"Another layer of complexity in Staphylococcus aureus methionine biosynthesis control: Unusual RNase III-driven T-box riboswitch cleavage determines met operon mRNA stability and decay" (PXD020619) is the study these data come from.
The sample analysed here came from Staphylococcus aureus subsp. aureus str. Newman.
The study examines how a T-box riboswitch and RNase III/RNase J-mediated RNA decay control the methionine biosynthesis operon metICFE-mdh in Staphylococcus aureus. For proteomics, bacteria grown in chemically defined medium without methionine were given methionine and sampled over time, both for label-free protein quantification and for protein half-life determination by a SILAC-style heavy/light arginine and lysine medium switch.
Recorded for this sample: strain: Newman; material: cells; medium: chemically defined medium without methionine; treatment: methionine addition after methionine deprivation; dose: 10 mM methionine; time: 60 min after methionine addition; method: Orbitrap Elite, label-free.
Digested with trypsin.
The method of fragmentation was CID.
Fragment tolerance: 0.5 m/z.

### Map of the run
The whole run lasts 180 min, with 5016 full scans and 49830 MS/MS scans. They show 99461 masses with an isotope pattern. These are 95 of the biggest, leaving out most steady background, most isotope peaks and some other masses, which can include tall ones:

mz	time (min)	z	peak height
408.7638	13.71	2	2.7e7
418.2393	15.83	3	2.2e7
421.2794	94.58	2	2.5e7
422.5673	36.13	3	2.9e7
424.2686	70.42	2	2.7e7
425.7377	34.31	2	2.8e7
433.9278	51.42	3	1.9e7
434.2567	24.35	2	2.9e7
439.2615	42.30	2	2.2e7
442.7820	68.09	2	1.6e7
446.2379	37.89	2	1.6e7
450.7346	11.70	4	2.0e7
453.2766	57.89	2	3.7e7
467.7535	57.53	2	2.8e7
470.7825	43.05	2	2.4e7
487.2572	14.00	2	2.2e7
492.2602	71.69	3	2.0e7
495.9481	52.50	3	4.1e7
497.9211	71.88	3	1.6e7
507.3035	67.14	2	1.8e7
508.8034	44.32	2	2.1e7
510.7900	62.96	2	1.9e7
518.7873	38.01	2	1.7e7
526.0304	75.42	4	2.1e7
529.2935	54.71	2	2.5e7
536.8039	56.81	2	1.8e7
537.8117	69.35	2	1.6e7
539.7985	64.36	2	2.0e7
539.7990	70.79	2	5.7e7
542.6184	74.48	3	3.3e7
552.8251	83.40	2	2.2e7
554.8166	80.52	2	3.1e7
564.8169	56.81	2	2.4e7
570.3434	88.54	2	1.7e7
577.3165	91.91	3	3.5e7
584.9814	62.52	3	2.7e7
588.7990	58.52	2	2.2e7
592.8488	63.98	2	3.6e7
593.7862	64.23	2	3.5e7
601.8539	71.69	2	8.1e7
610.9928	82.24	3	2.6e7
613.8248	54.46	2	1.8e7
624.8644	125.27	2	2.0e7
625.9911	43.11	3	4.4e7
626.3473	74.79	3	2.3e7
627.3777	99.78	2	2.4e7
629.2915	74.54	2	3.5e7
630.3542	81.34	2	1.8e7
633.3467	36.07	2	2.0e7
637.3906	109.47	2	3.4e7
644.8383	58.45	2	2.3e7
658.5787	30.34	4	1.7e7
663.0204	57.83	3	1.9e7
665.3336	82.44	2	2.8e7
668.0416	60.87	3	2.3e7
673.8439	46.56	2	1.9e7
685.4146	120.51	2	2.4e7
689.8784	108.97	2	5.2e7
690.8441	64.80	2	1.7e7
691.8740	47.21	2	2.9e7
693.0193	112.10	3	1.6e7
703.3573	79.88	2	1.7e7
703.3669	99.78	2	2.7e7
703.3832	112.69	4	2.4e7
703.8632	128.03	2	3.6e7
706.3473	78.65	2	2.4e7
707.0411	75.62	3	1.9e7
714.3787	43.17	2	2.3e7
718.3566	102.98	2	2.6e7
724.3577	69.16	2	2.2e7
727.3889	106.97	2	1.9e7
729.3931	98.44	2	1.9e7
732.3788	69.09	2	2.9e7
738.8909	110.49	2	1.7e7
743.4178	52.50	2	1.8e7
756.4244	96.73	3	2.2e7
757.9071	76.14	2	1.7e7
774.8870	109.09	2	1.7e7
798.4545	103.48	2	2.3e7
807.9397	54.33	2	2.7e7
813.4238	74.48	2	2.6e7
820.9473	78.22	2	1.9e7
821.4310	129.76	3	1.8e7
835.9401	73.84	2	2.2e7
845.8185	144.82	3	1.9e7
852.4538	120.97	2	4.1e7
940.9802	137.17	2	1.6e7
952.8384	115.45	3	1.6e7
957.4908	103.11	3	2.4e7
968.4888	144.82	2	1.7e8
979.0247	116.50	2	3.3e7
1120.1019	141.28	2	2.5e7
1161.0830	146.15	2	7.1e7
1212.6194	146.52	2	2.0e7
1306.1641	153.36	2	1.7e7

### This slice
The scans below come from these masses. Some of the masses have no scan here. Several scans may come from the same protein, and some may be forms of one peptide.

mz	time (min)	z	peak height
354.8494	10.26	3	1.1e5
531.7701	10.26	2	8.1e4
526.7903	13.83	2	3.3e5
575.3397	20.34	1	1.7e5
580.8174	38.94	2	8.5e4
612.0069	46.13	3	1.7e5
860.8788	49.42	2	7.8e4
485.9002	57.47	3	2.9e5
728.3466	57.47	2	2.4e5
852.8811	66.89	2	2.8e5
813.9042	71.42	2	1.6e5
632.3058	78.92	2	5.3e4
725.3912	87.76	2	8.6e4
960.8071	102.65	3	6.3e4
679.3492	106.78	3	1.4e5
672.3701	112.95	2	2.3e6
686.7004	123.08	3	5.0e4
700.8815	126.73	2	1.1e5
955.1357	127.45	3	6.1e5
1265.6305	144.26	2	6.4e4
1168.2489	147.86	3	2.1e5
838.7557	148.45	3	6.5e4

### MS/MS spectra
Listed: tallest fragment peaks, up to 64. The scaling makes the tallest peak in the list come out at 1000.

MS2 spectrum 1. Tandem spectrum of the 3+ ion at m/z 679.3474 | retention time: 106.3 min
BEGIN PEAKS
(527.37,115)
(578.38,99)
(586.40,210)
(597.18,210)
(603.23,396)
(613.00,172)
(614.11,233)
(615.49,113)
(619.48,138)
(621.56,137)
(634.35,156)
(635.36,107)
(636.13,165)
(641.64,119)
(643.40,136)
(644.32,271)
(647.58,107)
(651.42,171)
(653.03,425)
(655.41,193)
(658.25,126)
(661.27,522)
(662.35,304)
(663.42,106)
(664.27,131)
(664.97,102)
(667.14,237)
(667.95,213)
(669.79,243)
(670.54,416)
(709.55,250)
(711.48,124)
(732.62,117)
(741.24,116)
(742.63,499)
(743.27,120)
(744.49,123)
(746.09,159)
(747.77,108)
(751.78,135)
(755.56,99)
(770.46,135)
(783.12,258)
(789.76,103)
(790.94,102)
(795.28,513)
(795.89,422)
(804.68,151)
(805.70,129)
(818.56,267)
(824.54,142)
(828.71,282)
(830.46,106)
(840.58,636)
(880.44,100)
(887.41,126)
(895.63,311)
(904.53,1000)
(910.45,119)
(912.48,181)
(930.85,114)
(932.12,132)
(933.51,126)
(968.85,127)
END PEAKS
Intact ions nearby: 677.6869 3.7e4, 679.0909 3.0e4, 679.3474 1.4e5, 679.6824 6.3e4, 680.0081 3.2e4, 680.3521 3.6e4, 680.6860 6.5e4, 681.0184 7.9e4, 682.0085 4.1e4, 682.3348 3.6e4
Top candidate: not identified

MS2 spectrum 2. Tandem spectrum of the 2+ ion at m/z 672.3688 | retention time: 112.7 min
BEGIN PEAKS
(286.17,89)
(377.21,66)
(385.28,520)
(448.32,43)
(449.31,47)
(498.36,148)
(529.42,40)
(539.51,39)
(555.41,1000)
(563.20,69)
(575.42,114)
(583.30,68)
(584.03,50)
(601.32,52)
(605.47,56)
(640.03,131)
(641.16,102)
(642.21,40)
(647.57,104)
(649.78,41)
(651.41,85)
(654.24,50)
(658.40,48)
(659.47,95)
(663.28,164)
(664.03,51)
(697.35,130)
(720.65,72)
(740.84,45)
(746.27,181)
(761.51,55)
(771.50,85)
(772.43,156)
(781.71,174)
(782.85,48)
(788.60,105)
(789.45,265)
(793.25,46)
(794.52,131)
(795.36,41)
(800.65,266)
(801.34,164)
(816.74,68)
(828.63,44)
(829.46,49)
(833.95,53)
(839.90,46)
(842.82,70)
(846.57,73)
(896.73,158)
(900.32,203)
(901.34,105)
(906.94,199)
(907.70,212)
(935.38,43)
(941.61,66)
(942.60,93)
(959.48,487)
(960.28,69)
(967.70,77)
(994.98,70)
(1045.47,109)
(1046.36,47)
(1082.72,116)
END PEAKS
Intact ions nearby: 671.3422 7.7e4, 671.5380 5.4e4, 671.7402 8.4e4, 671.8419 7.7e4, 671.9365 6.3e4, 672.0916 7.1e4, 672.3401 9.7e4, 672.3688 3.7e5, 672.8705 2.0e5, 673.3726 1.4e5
Top candidate: FNDADLIGLPLR, high, 99%
Fragment ions: b3 377.21, y3 385.28, b4 448.32, y4 498.36, y5 555.41, b5 563.20, b6-H2O 658.40, parent-H2O++ 663.28, b7-H2O 771.50, b7-NH3 772.43, y7 781.71, y7 M+1 782.85, b7 789.45, b8-NH3 829.46, b8 846.57, y8 896.73, b9-H2O 941.61, b9-NH3 942.60, b9 959.48, y9 967.70, y10 1082.72

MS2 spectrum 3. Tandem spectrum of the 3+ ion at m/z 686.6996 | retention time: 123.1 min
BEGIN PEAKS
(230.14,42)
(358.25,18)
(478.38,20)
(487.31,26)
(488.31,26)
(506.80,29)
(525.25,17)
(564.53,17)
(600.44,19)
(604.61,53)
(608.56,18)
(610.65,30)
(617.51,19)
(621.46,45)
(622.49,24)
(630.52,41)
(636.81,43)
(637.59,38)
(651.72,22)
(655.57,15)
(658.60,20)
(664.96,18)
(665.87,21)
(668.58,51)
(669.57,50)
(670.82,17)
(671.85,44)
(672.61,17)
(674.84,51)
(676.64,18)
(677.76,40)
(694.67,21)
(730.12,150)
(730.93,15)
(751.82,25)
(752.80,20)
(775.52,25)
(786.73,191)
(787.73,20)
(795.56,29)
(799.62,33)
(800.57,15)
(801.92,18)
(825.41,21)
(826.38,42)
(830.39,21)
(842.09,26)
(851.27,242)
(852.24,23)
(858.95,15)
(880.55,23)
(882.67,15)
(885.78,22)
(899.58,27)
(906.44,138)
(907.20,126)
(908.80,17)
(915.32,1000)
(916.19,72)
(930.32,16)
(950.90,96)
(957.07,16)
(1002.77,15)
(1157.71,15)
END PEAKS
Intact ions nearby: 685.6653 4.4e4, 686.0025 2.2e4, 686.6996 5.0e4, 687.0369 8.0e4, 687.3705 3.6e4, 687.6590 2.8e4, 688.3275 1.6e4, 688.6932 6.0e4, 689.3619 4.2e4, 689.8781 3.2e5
Top candidate: [Carbamidomethyl]-TAQELADFLGRPVDEIVK, fairly high, 85%
Fragment ions: b2 230.14, b4 487.31, b11++ 630.52, y12++ 694.67, y13++ 730.12, y14++ 786.73, y7 799.62, y7 M+1 800.57, y15++ 851.27, y16++ 915.32, y17++ 950.90

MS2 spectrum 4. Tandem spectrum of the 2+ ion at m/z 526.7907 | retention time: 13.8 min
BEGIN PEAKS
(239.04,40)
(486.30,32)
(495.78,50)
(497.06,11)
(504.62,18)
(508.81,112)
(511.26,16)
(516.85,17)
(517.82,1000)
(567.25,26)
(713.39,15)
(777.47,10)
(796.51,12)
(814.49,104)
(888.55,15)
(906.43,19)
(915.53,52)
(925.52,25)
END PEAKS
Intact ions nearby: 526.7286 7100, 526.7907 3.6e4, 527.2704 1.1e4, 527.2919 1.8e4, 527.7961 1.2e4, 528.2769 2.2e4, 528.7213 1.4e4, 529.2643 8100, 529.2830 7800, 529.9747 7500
Top candidate: HTTVQPLEK, low, 50% or HTTVQPIEK, low, 50%
The sequence fits with Ile and with Leu.
Fragment ions, assuming the first: b2 239.04, y4 486.30, parent-H2O++ 517.82, b5 567.25, b7 777.47, y7 814.49, b8 906.43, y8 915.53

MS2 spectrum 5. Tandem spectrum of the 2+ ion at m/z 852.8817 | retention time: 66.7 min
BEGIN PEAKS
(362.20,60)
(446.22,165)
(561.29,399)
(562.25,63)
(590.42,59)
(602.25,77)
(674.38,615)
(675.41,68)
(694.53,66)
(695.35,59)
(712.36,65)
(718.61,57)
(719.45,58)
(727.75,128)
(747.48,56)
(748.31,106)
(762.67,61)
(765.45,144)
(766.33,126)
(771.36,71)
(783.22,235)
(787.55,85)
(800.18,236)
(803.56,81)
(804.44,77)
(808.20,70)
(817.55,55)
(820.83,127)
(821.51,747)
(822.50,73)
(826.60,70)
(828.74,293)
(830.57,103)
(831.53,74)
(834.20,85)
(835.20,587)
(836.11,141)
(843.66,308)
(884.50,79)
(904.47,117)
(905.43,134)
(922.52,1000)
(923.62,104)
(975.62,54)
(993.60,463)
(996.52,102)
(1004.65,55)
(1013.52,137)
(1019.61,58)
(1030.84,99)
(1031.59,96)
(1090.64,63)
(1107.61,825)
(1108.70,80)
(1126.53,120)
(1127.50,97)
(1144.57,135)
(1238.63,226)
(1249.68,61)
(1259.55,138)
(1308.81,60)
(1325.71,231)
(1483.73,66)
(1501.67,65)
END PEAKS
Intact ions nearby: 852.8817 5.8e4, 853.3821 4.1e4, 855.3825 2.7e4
Top candidate: YSESMNATFLDNQGK, high, 99%
Fragment ions: b3-H2O 362.20, y4 446.22, y5 561.29, y5 M+1 562.25, y6 674.38, y6 M+1 675.41, b6 712.36, y13++ 727.75, y14++ 771.36, b7 783.22, y7 821.51, y7 M+1 822.50, parent-H2O++ 843.66, b8 884.50, y8-H2O 904.47, y8-NH3 905.43, y8 922.52, y8 M+1 923.62, y9-H2O 975.62, y9 993.60, b9-H2O 1013.52, b9 1031.59, y10-NH3 1090.64, y10 1107.61, y10 M+1 1108.70, b10-H2O 1126.53, b10 1144.57, y11 1238.63, b11 1259.55, y12 1325.71, b13-H2O 1483.73, b13 1501.67

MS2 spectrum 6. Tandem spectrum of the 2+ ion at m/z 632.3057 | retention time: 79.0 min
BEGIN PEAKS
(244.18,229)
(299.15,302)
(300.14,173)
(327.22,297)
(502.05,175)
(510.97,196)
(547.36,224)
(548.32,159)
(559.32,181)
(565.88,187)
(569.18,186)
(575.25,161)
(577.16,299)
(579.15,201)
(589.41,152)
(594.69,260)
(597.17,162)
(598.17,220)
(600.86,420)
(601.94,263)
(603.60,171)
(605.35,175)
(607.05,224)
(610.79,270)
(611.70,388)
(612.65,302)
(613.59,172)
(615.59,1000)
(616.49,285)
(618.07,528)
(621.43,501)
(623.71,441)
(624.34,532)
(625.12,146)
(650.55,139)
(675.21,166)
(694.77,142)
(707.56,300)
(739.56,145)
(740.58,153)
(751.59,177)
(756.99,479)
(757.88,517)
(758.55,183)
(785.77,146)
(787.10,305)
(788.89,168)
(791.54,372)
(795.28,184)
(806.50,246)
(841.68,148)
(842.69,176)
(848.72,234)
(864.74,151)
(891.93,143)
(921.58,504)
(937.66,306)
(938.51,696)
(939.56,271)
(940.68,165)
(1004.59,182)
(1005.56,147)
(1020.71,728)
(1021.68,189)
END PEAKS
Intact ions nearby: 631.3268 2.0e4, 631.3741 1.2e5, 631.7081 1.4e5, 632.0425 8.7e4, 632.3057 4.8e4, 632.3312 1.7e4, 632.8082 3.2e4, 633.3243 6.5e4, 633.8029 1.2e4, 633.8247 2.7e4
Top candidate: unidentified

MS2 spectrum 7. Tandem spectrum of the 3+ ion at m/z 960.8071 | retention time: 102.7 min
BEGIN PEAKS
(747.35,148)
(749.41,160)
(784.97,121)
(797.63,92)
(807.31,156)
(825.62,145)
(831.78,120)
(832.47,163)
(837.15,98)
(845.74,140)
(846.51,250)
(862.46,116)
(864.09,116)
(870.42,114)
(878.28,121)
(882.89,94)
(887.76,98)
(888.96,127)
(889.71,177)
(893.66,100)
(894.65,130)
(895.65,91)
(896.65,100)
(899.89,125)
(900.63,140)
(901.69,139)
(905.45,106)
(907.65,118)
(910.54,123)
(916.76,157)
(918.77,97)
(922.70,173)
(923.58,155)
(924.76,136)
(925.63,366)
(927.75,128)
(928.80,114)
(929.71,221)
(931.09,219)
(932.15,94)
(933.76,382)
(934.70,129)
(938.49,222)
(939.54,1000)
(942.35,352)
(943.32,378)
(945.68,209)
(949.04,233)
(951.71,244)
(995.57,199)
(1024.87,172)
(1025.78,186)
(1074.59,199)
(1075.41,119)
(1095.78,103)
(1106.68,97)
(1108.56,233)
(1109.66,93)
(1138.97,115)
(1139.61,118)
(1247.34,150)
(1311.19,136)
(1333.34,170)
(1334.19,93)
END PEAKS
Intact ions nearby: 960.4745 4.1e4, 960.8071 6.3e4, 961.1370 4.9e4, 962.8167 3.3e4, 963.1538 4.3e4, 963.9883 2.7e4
Top candidate: LTGDSEEVHIDDLM[Oxidation]TVITNKYDNLK at M+1, fairly high, 90%
Fragment ions: y13++ 784.97, b15++ 837.15, y7 894.65, y7 M+1 895.65, y15++ 899.89, b17++ 943.32, y8 995.57, y18++ 1074.59, y9 1108.56, y9 M+1 1109.66, y21++ 1247.34, y23++ 1333.34

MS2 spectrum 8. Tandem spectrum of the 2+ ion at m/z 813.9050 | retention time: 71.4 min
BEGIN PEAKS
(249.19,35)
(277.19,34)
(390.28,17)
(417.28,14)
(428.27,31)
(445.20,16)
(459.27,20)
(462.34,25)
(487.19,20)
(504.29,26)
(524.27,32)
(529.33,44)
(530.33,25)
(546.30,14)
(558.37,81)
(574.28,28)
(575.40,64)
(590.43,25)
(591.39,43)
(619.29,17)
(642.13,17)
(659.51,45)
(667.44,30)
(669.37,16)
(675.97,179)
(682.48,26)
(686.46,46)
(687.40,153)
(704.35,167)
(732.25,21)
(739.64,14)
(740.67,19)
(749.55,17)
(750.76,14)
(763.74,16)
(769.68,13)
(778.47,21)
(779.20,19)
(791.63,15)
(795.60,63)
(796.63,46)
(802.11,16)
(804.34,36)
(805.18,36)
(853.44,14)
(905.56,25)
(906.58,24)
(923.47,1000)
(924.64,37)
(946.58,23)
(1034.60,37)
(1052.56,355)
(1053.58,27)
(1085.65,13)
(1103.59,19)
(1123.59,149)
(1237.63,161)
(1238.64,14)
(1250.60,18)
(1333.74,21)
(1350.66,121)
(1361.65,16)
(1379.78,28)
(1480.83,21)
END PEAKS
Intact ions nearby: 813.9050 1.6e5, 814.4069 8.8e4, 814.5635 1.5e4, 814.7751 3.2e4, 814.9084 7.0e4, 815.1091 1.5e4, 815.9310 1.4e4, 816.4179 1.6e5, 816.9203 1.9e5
Top candidate: YILNAEPSNTFETK, high, 99%
Fragment ions: a2 249.19, b2 277.19, b3 390.28, y8++ 462.34, b4 504.29, y4 524.27, b5-NH3 558.37, b5 575.40, y12++ 675.97, b6-H2O 686.46, b6-NH3 687.40, b6 704.35, y8-H2O 905.56, y8 923.47, y8 M+1 924.64, y9-H2O 1034.60, y9 1052.56, y9 M+1 1053.58, b10 1103.59, y10 1123.59, y11 1237.63, y11 M+1 1238.64, b11 1250.60, y12-NH3 1333.74, y12 1350.66, b12-H2O 1361.65, b12 1379.78, b13 1480.83

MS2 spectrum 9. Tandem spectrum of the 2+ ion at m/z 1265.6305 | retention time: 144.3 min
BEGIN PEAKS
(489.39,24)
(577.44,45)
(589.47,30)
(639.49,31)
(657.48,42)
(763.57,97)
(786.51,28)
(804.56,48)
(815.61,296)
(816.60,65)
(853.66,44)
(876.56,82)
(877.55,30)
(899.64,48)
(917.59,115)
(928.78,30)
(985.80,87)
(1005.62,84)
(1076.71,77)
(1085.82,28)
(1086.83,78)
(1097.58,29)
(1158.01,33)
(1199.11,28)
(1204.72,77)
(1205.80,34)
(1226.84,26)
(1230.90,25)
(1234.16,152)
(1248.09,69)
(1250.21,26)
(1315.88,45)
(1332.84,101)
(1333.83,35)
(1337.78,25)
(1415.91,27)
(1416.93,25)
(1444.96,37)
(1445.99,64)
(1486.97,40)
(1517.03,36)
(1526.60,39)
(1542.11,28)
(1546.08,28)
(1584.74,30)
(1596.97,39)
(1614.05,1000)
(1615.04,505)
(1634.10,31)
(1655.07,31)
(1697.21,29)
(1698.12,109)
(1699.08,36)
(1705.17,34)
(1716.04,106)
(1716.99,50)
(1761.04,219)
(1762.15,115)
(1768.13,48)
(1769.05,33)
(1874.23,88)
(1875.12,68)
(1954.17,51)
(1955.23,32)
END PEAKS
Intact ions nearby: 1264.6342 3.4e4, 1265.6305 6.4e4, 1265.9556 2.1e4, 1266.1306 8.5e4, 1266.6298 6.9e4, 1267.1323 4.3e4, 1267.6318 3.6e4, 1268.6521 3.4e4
Top candidate: IDSVEILM[Oxidation]PALQQAELWEESGR, high, 99%
Fragment ions: y5 577.44, b6-H2O 639.49, b6 657.48, y6 763.57, y7 876.56, y7 M+1 877.55, b8-H2O 899.64, b8 917.59, y8 1005.62, y9 1076.71, b10 1085.82, y10 1204.72, y10 M+1 1205.80, y11-NH3 1315.88, y11 1332.84, y11 M+1 1333.83, y12 1445.99, y13 1517.03, y14-NH3 1596.97, y14 1614.05, y14 M+1 1615.04, b15 1655.07, y15 1761.04, y15 M+1 1762.15, b16 1768.13, b16 M+1 1769.05, y16 1874.23, y16 M+1 1875.12, b17 1954.17, b17 M+1 1955.23

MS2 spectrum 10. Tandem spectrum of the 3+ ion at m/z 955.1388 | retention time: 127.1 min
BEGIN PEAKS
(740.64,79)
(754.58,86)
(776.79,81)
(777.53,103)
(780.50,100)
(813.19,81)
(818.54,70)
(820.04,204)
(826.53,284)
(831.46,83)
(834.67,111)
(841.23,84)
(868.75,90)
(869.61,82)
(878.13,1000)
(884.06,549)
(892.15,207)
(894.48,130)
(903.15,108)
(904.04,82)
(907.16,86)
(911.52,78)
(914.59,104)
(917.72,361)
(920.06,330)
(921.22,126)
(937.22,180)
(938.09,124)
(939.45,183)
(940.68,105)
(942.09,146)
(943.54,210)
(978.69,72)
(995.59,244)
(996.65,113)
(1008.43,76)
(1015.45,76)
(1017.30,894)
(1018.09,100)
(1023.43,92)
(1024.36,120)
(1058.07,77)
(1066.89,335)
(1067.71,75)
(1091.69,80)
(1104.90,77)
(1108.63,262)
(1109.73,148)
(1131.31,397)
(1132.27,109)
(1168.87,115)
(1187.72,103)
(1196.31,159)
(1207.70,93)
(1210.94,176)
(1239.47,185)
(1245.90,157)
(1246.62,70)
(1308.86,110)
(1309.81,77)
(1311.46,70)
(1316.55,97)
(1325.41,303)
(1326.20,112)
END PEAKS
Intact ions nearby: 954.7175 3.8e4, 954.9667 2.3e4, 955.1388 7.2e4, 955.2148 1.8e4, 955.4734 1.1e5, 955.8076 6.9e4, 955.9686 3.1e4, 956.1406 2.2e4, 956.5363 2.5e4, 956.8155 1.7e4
Top candidate: LTGDSEEVHIDDLMTVITNKYDNLK, high, 99%
Fragment ions: y6 780.50, b8 831.46, y14++ 834.67, y23+++ 884.06, y15++ 892.15, y7 894.48, y24+++ 917.72, y8 995.59, y8 M+1 996.65, y17++ 1017.30, y18++ 1066.89, y9-NH3 1091.69, y9 1108.63, y9 M+1 1109.73, y19++ 1131.31, y10 1207.70, y21++ 1239.47, b22++ 1245.90, y11 1308.86, y11 M+1 1309.81, b12 1311.46, y23++ 1325.41

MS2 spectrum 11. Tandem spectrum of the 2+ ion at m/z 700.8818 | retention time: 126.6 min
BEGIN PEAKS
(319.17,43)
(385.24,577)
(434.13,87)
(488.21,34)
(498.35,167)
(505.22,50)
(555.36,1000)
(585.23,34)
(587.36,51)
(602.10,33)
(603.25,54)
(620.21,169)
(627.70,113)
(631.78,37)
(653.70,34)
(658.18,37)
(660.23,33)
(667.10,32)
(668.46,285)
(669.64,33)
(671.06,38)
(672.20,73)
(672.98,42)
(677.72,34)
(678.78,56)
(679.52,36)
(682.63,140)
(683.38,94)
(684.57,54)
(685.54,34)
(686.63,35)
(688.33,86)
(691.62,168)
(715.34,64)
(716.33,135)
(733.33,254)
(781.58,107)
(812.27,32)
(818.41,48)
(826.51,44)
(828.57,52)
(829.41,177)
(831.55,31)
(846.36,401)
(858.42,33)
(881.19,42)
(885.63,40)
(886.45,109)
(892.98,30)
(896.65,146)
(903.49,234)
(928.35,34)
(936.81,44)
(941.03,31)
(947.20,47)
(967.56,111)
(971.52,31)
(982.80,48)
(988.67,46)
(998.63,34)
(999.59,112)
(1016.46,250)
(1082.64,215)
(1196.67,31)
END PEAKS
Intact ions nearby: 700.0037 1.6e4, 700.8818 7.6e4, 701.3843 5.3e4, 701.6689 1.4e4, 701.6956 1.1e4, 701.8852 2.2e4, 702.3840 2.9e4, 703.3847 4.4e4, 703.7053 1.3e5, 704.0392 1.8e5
Relative to scan 2, the neutral mass is about 57.03 Da heavier. Shared peaks include scan 2's y3, y4, y5, y7, y8, y9 and y10. Shifted by that mass: that scan's b3 to 434.13, b4 to 505.22, b5 to 620.21, b7 to 846.36, b8 to 903.49.
Top candidate: [Carbamidomethyl]-FNDADLIGLPLR, low, 60%
Fragment ions: b2 319.17, y3 385.24, b3 434.13, b4-NH3 488.21, y4 498.35, b4 505.22, y5 555.36, b5-NH3 603.25, b5 620.21, y6 668.46, y6 M+1 669.64, b6-H2O 715.34, b6-NH3 716.33, b6 733.33, y7 781.58, a7 818.41, b7-NH3 829.41, b7 846.36, b8-NH3 886.45, y8 896.65, b8 903.49, y9 967.56, b9 1016.46, y10 1082.64, y11 1196.67

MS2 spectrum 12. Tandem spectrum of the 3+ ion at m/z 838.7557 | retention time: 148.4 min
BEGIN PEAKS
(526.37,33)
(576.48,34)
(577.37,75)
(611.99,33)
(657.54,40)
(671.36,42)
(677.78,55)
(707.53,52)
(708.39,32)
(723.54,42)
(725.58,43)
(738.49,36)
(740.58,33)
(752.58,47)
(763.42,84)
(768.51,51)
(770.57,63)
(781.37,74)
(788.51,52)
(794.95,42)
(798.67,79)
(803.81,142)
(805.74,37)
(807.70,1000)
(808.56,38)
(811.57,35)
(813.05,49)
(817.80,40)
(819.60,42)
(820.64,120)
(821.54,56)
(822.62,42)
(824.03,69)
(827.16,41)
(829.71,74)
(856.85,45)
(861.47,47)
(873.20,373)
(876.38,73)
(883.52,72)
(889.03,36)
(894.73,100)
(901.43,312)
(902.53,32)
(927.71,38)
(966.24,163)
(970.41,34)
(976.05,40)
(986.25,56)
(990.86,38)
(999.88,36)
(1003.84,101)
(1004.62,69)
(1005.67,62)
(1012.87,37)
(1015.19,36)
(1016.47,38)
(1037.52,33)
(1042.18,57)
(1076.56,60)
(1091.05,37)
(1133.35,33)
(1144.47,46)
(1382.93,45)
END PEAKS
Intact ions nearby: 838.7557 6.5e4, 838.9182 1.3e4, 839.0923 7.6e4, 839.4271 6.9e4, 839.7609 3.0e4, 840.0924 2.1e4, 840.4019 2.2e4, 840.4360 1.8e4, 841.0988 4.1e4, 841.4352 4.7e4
Relative to scan 9, the neutral mass is about 16.00 Da lighter. Shared peaks include scan 9's b6, y5, y6 and y9. Moved by the same mass: scan 9's b8 to 901.43.
Top candidate: IDSVEILMPALQQAELWEESGR, fairly high, 90%
Fragment ions: y5 577.37, b6 657.54, y12++ 723.54, y6 763.42, b7 770.57, y14++ 807.70, y15++ 873.20, b8-H2O 883.52, b8 901.43, b8 M+1 902.53, y17++ 986.25, y9 1076.56

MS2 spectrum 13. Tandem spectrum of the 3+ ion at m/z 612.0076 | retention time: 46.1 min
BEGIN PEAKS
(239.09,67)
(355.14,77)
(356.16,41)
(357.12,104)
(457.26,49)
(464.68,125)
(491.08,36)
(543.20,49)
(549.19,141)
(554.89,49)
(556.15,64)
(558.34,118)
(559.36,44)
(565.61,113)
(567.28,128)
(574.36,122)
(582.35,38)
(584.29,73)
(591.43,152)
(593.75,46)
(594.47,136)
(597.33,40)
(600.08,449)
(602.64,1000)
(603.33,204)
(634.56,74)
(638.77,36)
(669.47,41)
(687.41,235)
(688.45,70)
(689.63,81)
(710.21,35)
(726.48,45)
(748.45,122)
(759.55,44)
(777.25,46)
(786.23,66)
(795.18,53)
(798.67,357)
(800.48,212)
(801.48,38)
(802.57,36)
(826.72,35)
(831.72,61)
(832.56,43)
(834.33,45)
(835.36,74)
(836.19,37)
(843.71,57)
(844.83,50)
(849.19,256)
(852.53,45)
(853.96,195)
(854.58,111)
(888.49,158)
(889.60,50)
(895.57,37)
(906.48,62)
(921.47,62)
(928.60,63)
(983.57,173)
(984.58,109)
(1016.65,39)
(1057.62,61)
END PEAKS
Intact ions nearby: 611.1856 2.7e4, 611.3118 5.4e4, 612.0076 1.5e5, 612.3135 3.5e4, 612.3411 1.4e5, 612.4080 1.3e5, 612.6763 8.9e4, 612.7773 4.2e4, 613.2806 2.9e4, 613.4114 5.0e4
Top candidate: HTTVQPLEKIETPNVK, low, 50% or HTTVQPIEKIETPNVK, low, 50%
The sequence fits with Ile and with Leu.
Fragment ions, assuming the first: b2 239.09, y4 457.26, y8++ 464.68, b5-H2O 549.19, y5 558.34, y5 M+1 559.36, b10-H2O++ 565.61, b5 567.28, b10++ 574.36, y11++ 634.56, y6-H2O 669.47, y6 687.41, y6 M+1 688.45, b12++ or y12-H2O++ 689.63, b14++ 795.18, y14++ 798.67, y7 800.48, y7 M+1 801.48, y15++ 849.19, b8-H2O 888.49, b8-H2O M+1 889.60, b8 906.48, y8 928.60, y9 1057.62

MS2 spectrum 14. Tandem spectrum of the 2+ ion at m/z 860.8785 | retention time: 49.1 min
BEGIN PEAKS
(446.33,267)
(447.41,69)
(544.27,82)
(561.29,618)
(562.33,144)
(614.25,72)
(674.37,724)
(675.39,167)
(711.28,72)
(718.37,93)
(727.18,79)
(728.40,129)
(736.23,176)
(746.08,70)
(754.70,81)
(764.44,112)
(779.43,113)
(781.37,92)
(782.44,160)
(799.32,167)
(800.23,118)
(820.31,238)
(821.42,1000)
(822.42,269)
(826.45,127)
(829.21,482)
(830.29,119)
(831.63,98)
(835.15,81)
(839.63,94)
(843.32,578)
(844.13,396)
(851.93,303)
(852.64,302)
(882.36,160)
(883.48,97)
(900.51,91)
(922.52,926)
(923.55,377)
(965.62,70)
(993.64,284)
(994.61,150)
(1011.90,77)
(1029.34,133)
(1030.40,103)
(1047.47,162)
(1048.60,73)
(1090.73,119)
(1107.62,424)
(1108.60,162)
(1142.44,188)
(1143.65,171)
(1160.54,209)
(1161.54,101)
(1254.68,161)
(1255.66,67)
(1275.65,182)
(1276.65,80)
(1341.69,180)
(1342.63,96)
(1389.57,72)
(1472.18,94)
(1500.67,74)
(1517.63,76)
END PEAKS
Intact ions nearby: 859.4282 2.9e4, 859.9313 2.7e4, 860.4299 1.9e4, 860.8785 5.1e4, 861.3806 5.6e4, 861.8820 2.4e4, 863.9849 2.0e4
Against scan 5, the neutral mass is about 15.99 Da heavier. The peaks in common include scan 5's y4, y5, y6, y7, y8, y9 and y10. Moved by the same mass: scan 5's b6 to 728.40, b7 to 799.32, b8 to 900.51, b9 to 1047.47, b10 to 1160.54.
Top candidate: YSESM[Oxidation]NATFLDNQGK, high, 99%
Fragment ions: y4 446.33, y4 M+1 447.41, y5-NH3 544.27, y5 561.29, y5 M+1 562.33, b5 614.25, y6 674.37, y6 M+1 675.39, b6-NH3 711.28, b6 728.40, y14++ 779.43, b7-H2O 781.37, b7 799.32, y7 821.42, y7 M+1 822.42, parent-H2O++ 851.93, b8-H2O 882.36, b8-H2O M+1 883.48, b8 900.51, y8 922.52, y8 M+1 923.55, y9 993.64, y9 M+1 994.61, b9 1047.47, b9 M+1 1048.60, y10 1107.62, y10 M+1 1108.60, b10-H2O 1142.44, b10 1160.54, b10 M+1 1161.54, y11 1254.68, y11 M+1 1255.66, b11 1275.65, b11 M+1 1276.65, y12 1341.69, y12 M+1 1342.63, b12 1389.57, b13-NH3 1500.67, b13 1517.63

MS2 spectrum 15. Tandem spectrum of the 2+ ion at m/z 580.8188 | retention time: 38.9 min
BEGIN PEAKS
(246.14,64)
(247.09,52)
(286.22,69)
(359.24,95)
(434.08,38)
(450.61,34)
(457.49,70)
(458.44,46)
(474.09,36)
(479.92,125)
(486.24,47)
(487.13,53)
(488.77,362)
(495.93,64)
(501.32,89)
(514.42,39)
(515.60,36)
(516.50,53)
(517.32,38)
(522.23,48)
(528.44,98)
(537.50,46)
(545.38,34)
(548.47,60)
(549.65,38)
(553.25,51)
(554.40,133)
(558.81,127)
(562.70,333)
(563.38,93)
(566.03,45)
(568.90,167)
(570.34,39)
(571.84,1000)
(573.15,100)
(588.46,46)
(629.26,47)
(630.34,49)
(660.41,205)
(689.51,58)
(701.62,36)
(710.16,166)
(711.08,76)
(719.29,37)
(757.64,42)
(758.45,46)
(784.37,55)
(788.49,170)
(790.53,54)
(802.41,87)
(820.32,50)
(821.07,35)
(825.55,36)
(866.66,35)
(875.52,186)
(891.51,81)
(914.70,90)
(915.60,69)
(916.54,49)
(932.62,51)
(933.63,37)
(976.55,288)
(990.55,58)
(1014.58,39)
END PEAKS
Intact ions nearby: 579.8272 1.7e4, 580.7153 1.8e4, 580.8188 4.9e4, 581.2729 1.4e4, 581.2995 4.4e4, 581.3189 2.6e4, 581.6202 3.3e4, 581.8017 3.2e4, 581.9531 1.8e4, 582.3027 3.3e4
Top candidate: AITSQSDVLAR, high, 99%
Fragment ions: y2 246.14, b3 286.22, y3 359.24, y9-H2O++ 479.92, y9++ 488.77, b5 501.32, y10++ 545.38, b6-H2O 570.34, parent-H2O++ 571.84, b6 588.46, y6 660.41, b8-H2O 784.37, y7 788.49, b8 802.41, y8 875.52, y9 976.55

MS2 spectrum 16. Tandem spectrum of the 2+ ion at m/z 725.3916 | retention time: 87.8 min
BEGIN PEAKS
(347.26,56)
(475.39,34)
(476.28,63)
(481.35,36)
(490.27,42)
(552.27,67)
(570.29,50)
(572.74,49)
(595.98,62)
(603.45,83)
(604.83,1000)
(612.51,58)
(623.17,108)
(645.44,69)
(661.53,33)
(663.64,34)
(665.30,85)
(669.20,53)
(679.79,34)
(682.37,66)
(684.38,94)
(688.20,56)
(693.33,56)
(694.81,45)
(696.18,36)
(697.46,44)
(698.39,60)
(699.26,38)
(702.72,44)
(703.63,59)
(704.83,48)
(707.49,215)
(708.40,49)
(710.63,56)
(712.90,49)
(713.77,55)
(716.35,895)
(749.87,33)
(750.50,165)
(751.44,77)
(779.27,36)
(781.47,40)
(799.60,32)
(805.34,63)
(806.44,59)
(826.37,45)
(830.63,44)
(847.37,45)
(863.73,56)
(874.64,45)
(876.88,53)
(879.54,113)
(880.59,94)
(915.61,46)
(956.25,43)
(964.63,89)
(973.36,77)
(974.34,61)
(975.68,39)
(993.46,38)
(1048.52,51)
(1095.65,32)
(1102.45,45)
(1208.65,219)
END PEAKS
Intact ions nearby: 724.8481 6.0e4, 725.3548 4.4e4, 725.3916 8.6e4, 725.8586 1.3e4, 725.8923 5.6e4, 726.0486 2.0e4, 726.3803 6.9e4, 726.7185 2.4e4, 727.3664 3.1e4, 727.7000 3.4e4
Top candidate: QLPM[Oxidation]TLFQIQSK, high, 98%
Fragment ions: y4 475.39, b5-NH3 570.29, y5 603.45, y10++ 604.83, b6-H2O 682.37, parent-H2O++ 716.35, y6 750.50, y6 M+1 751.44, b7-NH3 830.63, b7 847.37, y8 964.63, b8 975.68, y10 1208.65

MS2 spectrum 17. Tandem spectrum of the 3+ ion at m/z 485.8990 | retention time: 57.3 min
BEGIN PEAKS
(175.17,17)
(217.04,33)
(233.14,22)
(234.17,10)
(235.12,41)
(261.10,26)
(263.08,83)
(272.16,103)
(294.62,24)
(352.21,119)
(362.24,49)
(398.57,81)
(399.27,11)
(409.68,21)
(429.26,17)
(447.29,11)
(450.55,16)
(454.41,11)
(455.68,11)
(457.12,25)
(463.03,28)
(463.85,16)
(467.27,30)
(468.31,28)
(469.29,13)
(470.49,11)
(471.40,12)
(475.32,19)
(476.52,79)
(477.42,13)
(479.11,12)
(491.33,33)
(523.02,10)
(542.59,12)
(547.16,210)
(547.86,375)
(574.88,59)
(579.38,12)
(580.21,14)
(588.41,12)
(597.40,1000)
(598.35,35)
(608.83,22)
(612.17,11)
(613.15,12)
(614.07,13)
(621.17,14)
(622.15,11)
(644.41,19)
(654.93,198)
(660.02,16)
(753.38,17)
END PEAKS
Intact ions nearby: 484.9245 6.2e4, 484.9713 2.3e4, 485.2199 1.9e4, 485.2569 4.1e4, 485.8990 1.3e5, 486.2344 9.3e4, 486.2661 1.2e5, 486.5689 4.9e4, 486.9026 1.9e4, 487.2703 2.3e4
Top candidate: FDVLYDDRQER, high, 99%
Fragment ions: b2 263.08, y4++ 294.62, y5++ 352.21, b3 362.24, y9+++ 398.57, y6++ 409.68, y7++ 491.33, y8++ 547.86, y9++ 597.40, y10++ 654.93

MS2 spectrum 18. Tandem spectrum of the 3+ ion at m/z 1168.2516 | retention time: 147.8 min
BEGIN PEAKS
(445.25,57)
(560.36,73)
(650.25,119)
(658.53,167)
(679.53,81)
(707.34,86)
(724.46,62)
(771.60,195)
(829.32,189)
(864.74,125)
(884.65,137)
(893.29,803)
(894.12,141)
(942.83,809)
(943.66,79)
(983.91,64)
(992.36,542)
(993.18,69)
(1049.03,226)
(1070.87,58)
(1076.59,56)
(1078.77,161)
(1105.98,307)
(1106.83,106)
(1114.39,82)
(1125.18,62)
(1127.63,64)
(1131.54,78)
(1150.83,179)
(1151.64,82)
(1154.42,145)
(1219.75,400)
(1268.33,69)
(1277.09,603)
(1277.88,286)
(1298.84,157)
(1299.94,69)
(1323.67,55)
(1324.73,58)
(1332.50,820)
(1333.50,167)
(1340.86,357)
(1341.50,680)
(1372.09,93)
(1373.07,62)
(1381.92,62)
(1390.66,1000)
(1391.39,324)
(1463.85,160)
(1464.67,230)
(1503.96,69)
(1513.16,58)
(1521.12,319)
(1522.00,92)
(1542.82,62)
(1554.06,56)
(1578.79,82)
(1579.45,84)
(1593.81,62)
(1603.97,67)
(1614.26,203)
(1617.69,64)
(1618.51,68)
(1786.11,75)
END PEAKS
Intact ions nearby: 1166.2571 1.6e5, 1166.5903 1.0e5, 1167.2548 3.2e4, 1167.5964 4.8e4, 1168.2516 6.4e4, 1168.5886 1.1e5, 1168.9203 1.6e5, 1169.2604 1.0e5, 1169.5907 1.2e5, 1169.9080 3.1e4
Top candidate: IYADNFVQDLNNLVVGANEDGYH[Carbamidomethyl]LINVNVGR, medium, 70%
Fragment ions: b5-NH3 560.36, y11++ 650.25, y6 658.53, b6-NH3 or y12++ 707.34, b6 724.46, y7 771.60, y14++ 829.32, y15++ 864.74, y8 884.65, y16++ 893.29, y17++ 942.83, y18++ 992.36, y19++ 1049.03, y29+++ 1076.59, y9 1078.77, y20++ 1105.98, b21++ 1131.54, y23++ 1277.09, y11 1298.84, y11 M+1 1299.94, y24++ 1340.86, y25++ 1390.66, y26++ 1463.85, b13-NH3 1503.96, y27++ 1521.12, y13 1542.82, y29++ 1614.26

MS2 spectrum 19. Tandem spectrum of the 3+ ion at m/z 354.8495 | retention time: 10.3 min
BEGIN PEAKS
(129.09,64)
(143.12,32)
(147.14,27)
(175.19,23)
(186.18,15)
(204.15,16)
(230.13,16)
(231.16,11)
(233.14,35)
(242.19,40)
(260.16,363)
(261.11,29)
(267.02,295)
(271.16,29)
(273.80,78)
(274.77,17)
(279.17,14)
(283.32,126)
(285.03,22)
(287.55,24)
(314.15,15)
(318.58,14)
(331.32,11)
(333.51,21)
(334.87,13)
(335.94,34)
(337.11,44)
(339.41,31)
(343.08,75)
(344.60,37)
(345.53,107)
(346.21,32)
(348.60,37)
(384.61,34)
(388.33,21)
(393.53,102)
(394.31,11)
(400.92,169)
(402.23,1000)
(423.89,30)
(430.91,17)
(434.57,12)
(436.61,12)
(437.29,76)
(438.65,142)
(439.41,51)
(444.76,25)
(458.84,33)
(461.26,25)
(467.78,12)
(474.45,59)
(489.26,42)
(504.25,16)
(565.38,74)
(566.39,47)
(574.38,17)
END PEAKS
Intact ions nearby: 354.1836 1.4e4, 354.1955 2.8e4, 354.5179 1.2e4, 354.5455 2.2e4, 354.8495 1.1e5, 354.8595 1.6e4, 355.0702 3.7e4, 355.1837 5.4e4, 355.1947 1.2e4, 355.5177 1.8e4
Top candidate: GHHEINDIK, high, 98%
Fragment ions: y1 147.14, y2 260.16, b7-H2O++ or b7-NH3++ 393.53, b7++ 402.23, b4 461.26, y4 489.26

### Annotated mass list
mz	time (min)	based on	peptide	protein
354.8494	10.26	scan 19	GHHEINDIK	proS
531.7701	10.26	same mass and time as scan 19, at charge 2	GHHEINDIK	proS
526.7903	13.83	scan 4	HTTVQPLEK (I or L uncertain)	proS
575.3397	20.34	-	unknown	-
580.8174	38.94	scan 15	AITSQSDVLAR	Uncharacterized protein (A0A0H3K9E4)
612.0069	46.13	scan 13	HTTVQPLEKIETPNVK (I or L uncertain)	proS
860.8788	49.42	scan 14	YSESM[Oxidation]NATFLDNQGK	proS
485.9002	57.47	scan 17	FDVLYDDRQER	proS
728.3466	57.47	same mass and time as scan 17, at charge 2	FDVLYDDRQER	proS
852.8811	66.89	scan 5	YSESMNATFLDNQGK	proS
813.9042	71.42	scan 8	YILNAEPSNTFETK	Uncharacterized protein (A0A0H3K9E4)
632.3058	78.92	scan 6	unknown	-
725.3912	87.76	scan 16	QLPM[Oxidation]TLFQIQSK	proS
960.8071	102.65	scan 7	LTGDSEEVHIDDLM[Oxidation]TVITNKYDNLK at M+1	proS
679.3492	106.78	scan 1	unknown	-
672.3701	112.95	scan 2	FNDADLIGLPLR	proS
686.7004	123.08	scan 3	[Carbamidomethyl]-TAQELADFLGRPVDEIVK	proS
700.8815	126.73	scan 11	[Carbamidomethyl]-FNDADLIGLPLR (uncertain)	proS, if the peptide is right
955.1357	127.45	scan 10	LTGDSEEVHIDDLMTVITNKYDNLK	proS
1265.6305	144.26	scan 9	IDSVEILM[Oxidation]PALQQAELWEESGR	proS
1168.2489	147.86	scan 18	IYADNFVQDLNNLVVGANEDGYH[Carbamidomethyl]LINVNVGR (uncertain)	proS, if the peptide is right
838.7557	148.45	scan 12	IDSVEILMPALQQAELWEESGR	proS

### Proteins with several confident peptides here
- Scans 2, 3, 4, 5, 7, 9, 10, 12, 13, 14, 16, 17 and 19: 10 peptides of Proline--tRNA ligase (proS, A6QGG3). These scans cover residues 64-85, 127-138, 246-279, 296-304, 417-431, 499-509, 514-525 and 543-567 of its 567 residues. Scans 11 and 18 may belong here too.
- Scans 8 and 15: 2 peptides of Uncharacterized protein (NWMN_0271, A0A0H3K9E4). These scans cover residues 193-203 and 219-232 of its 262 residues.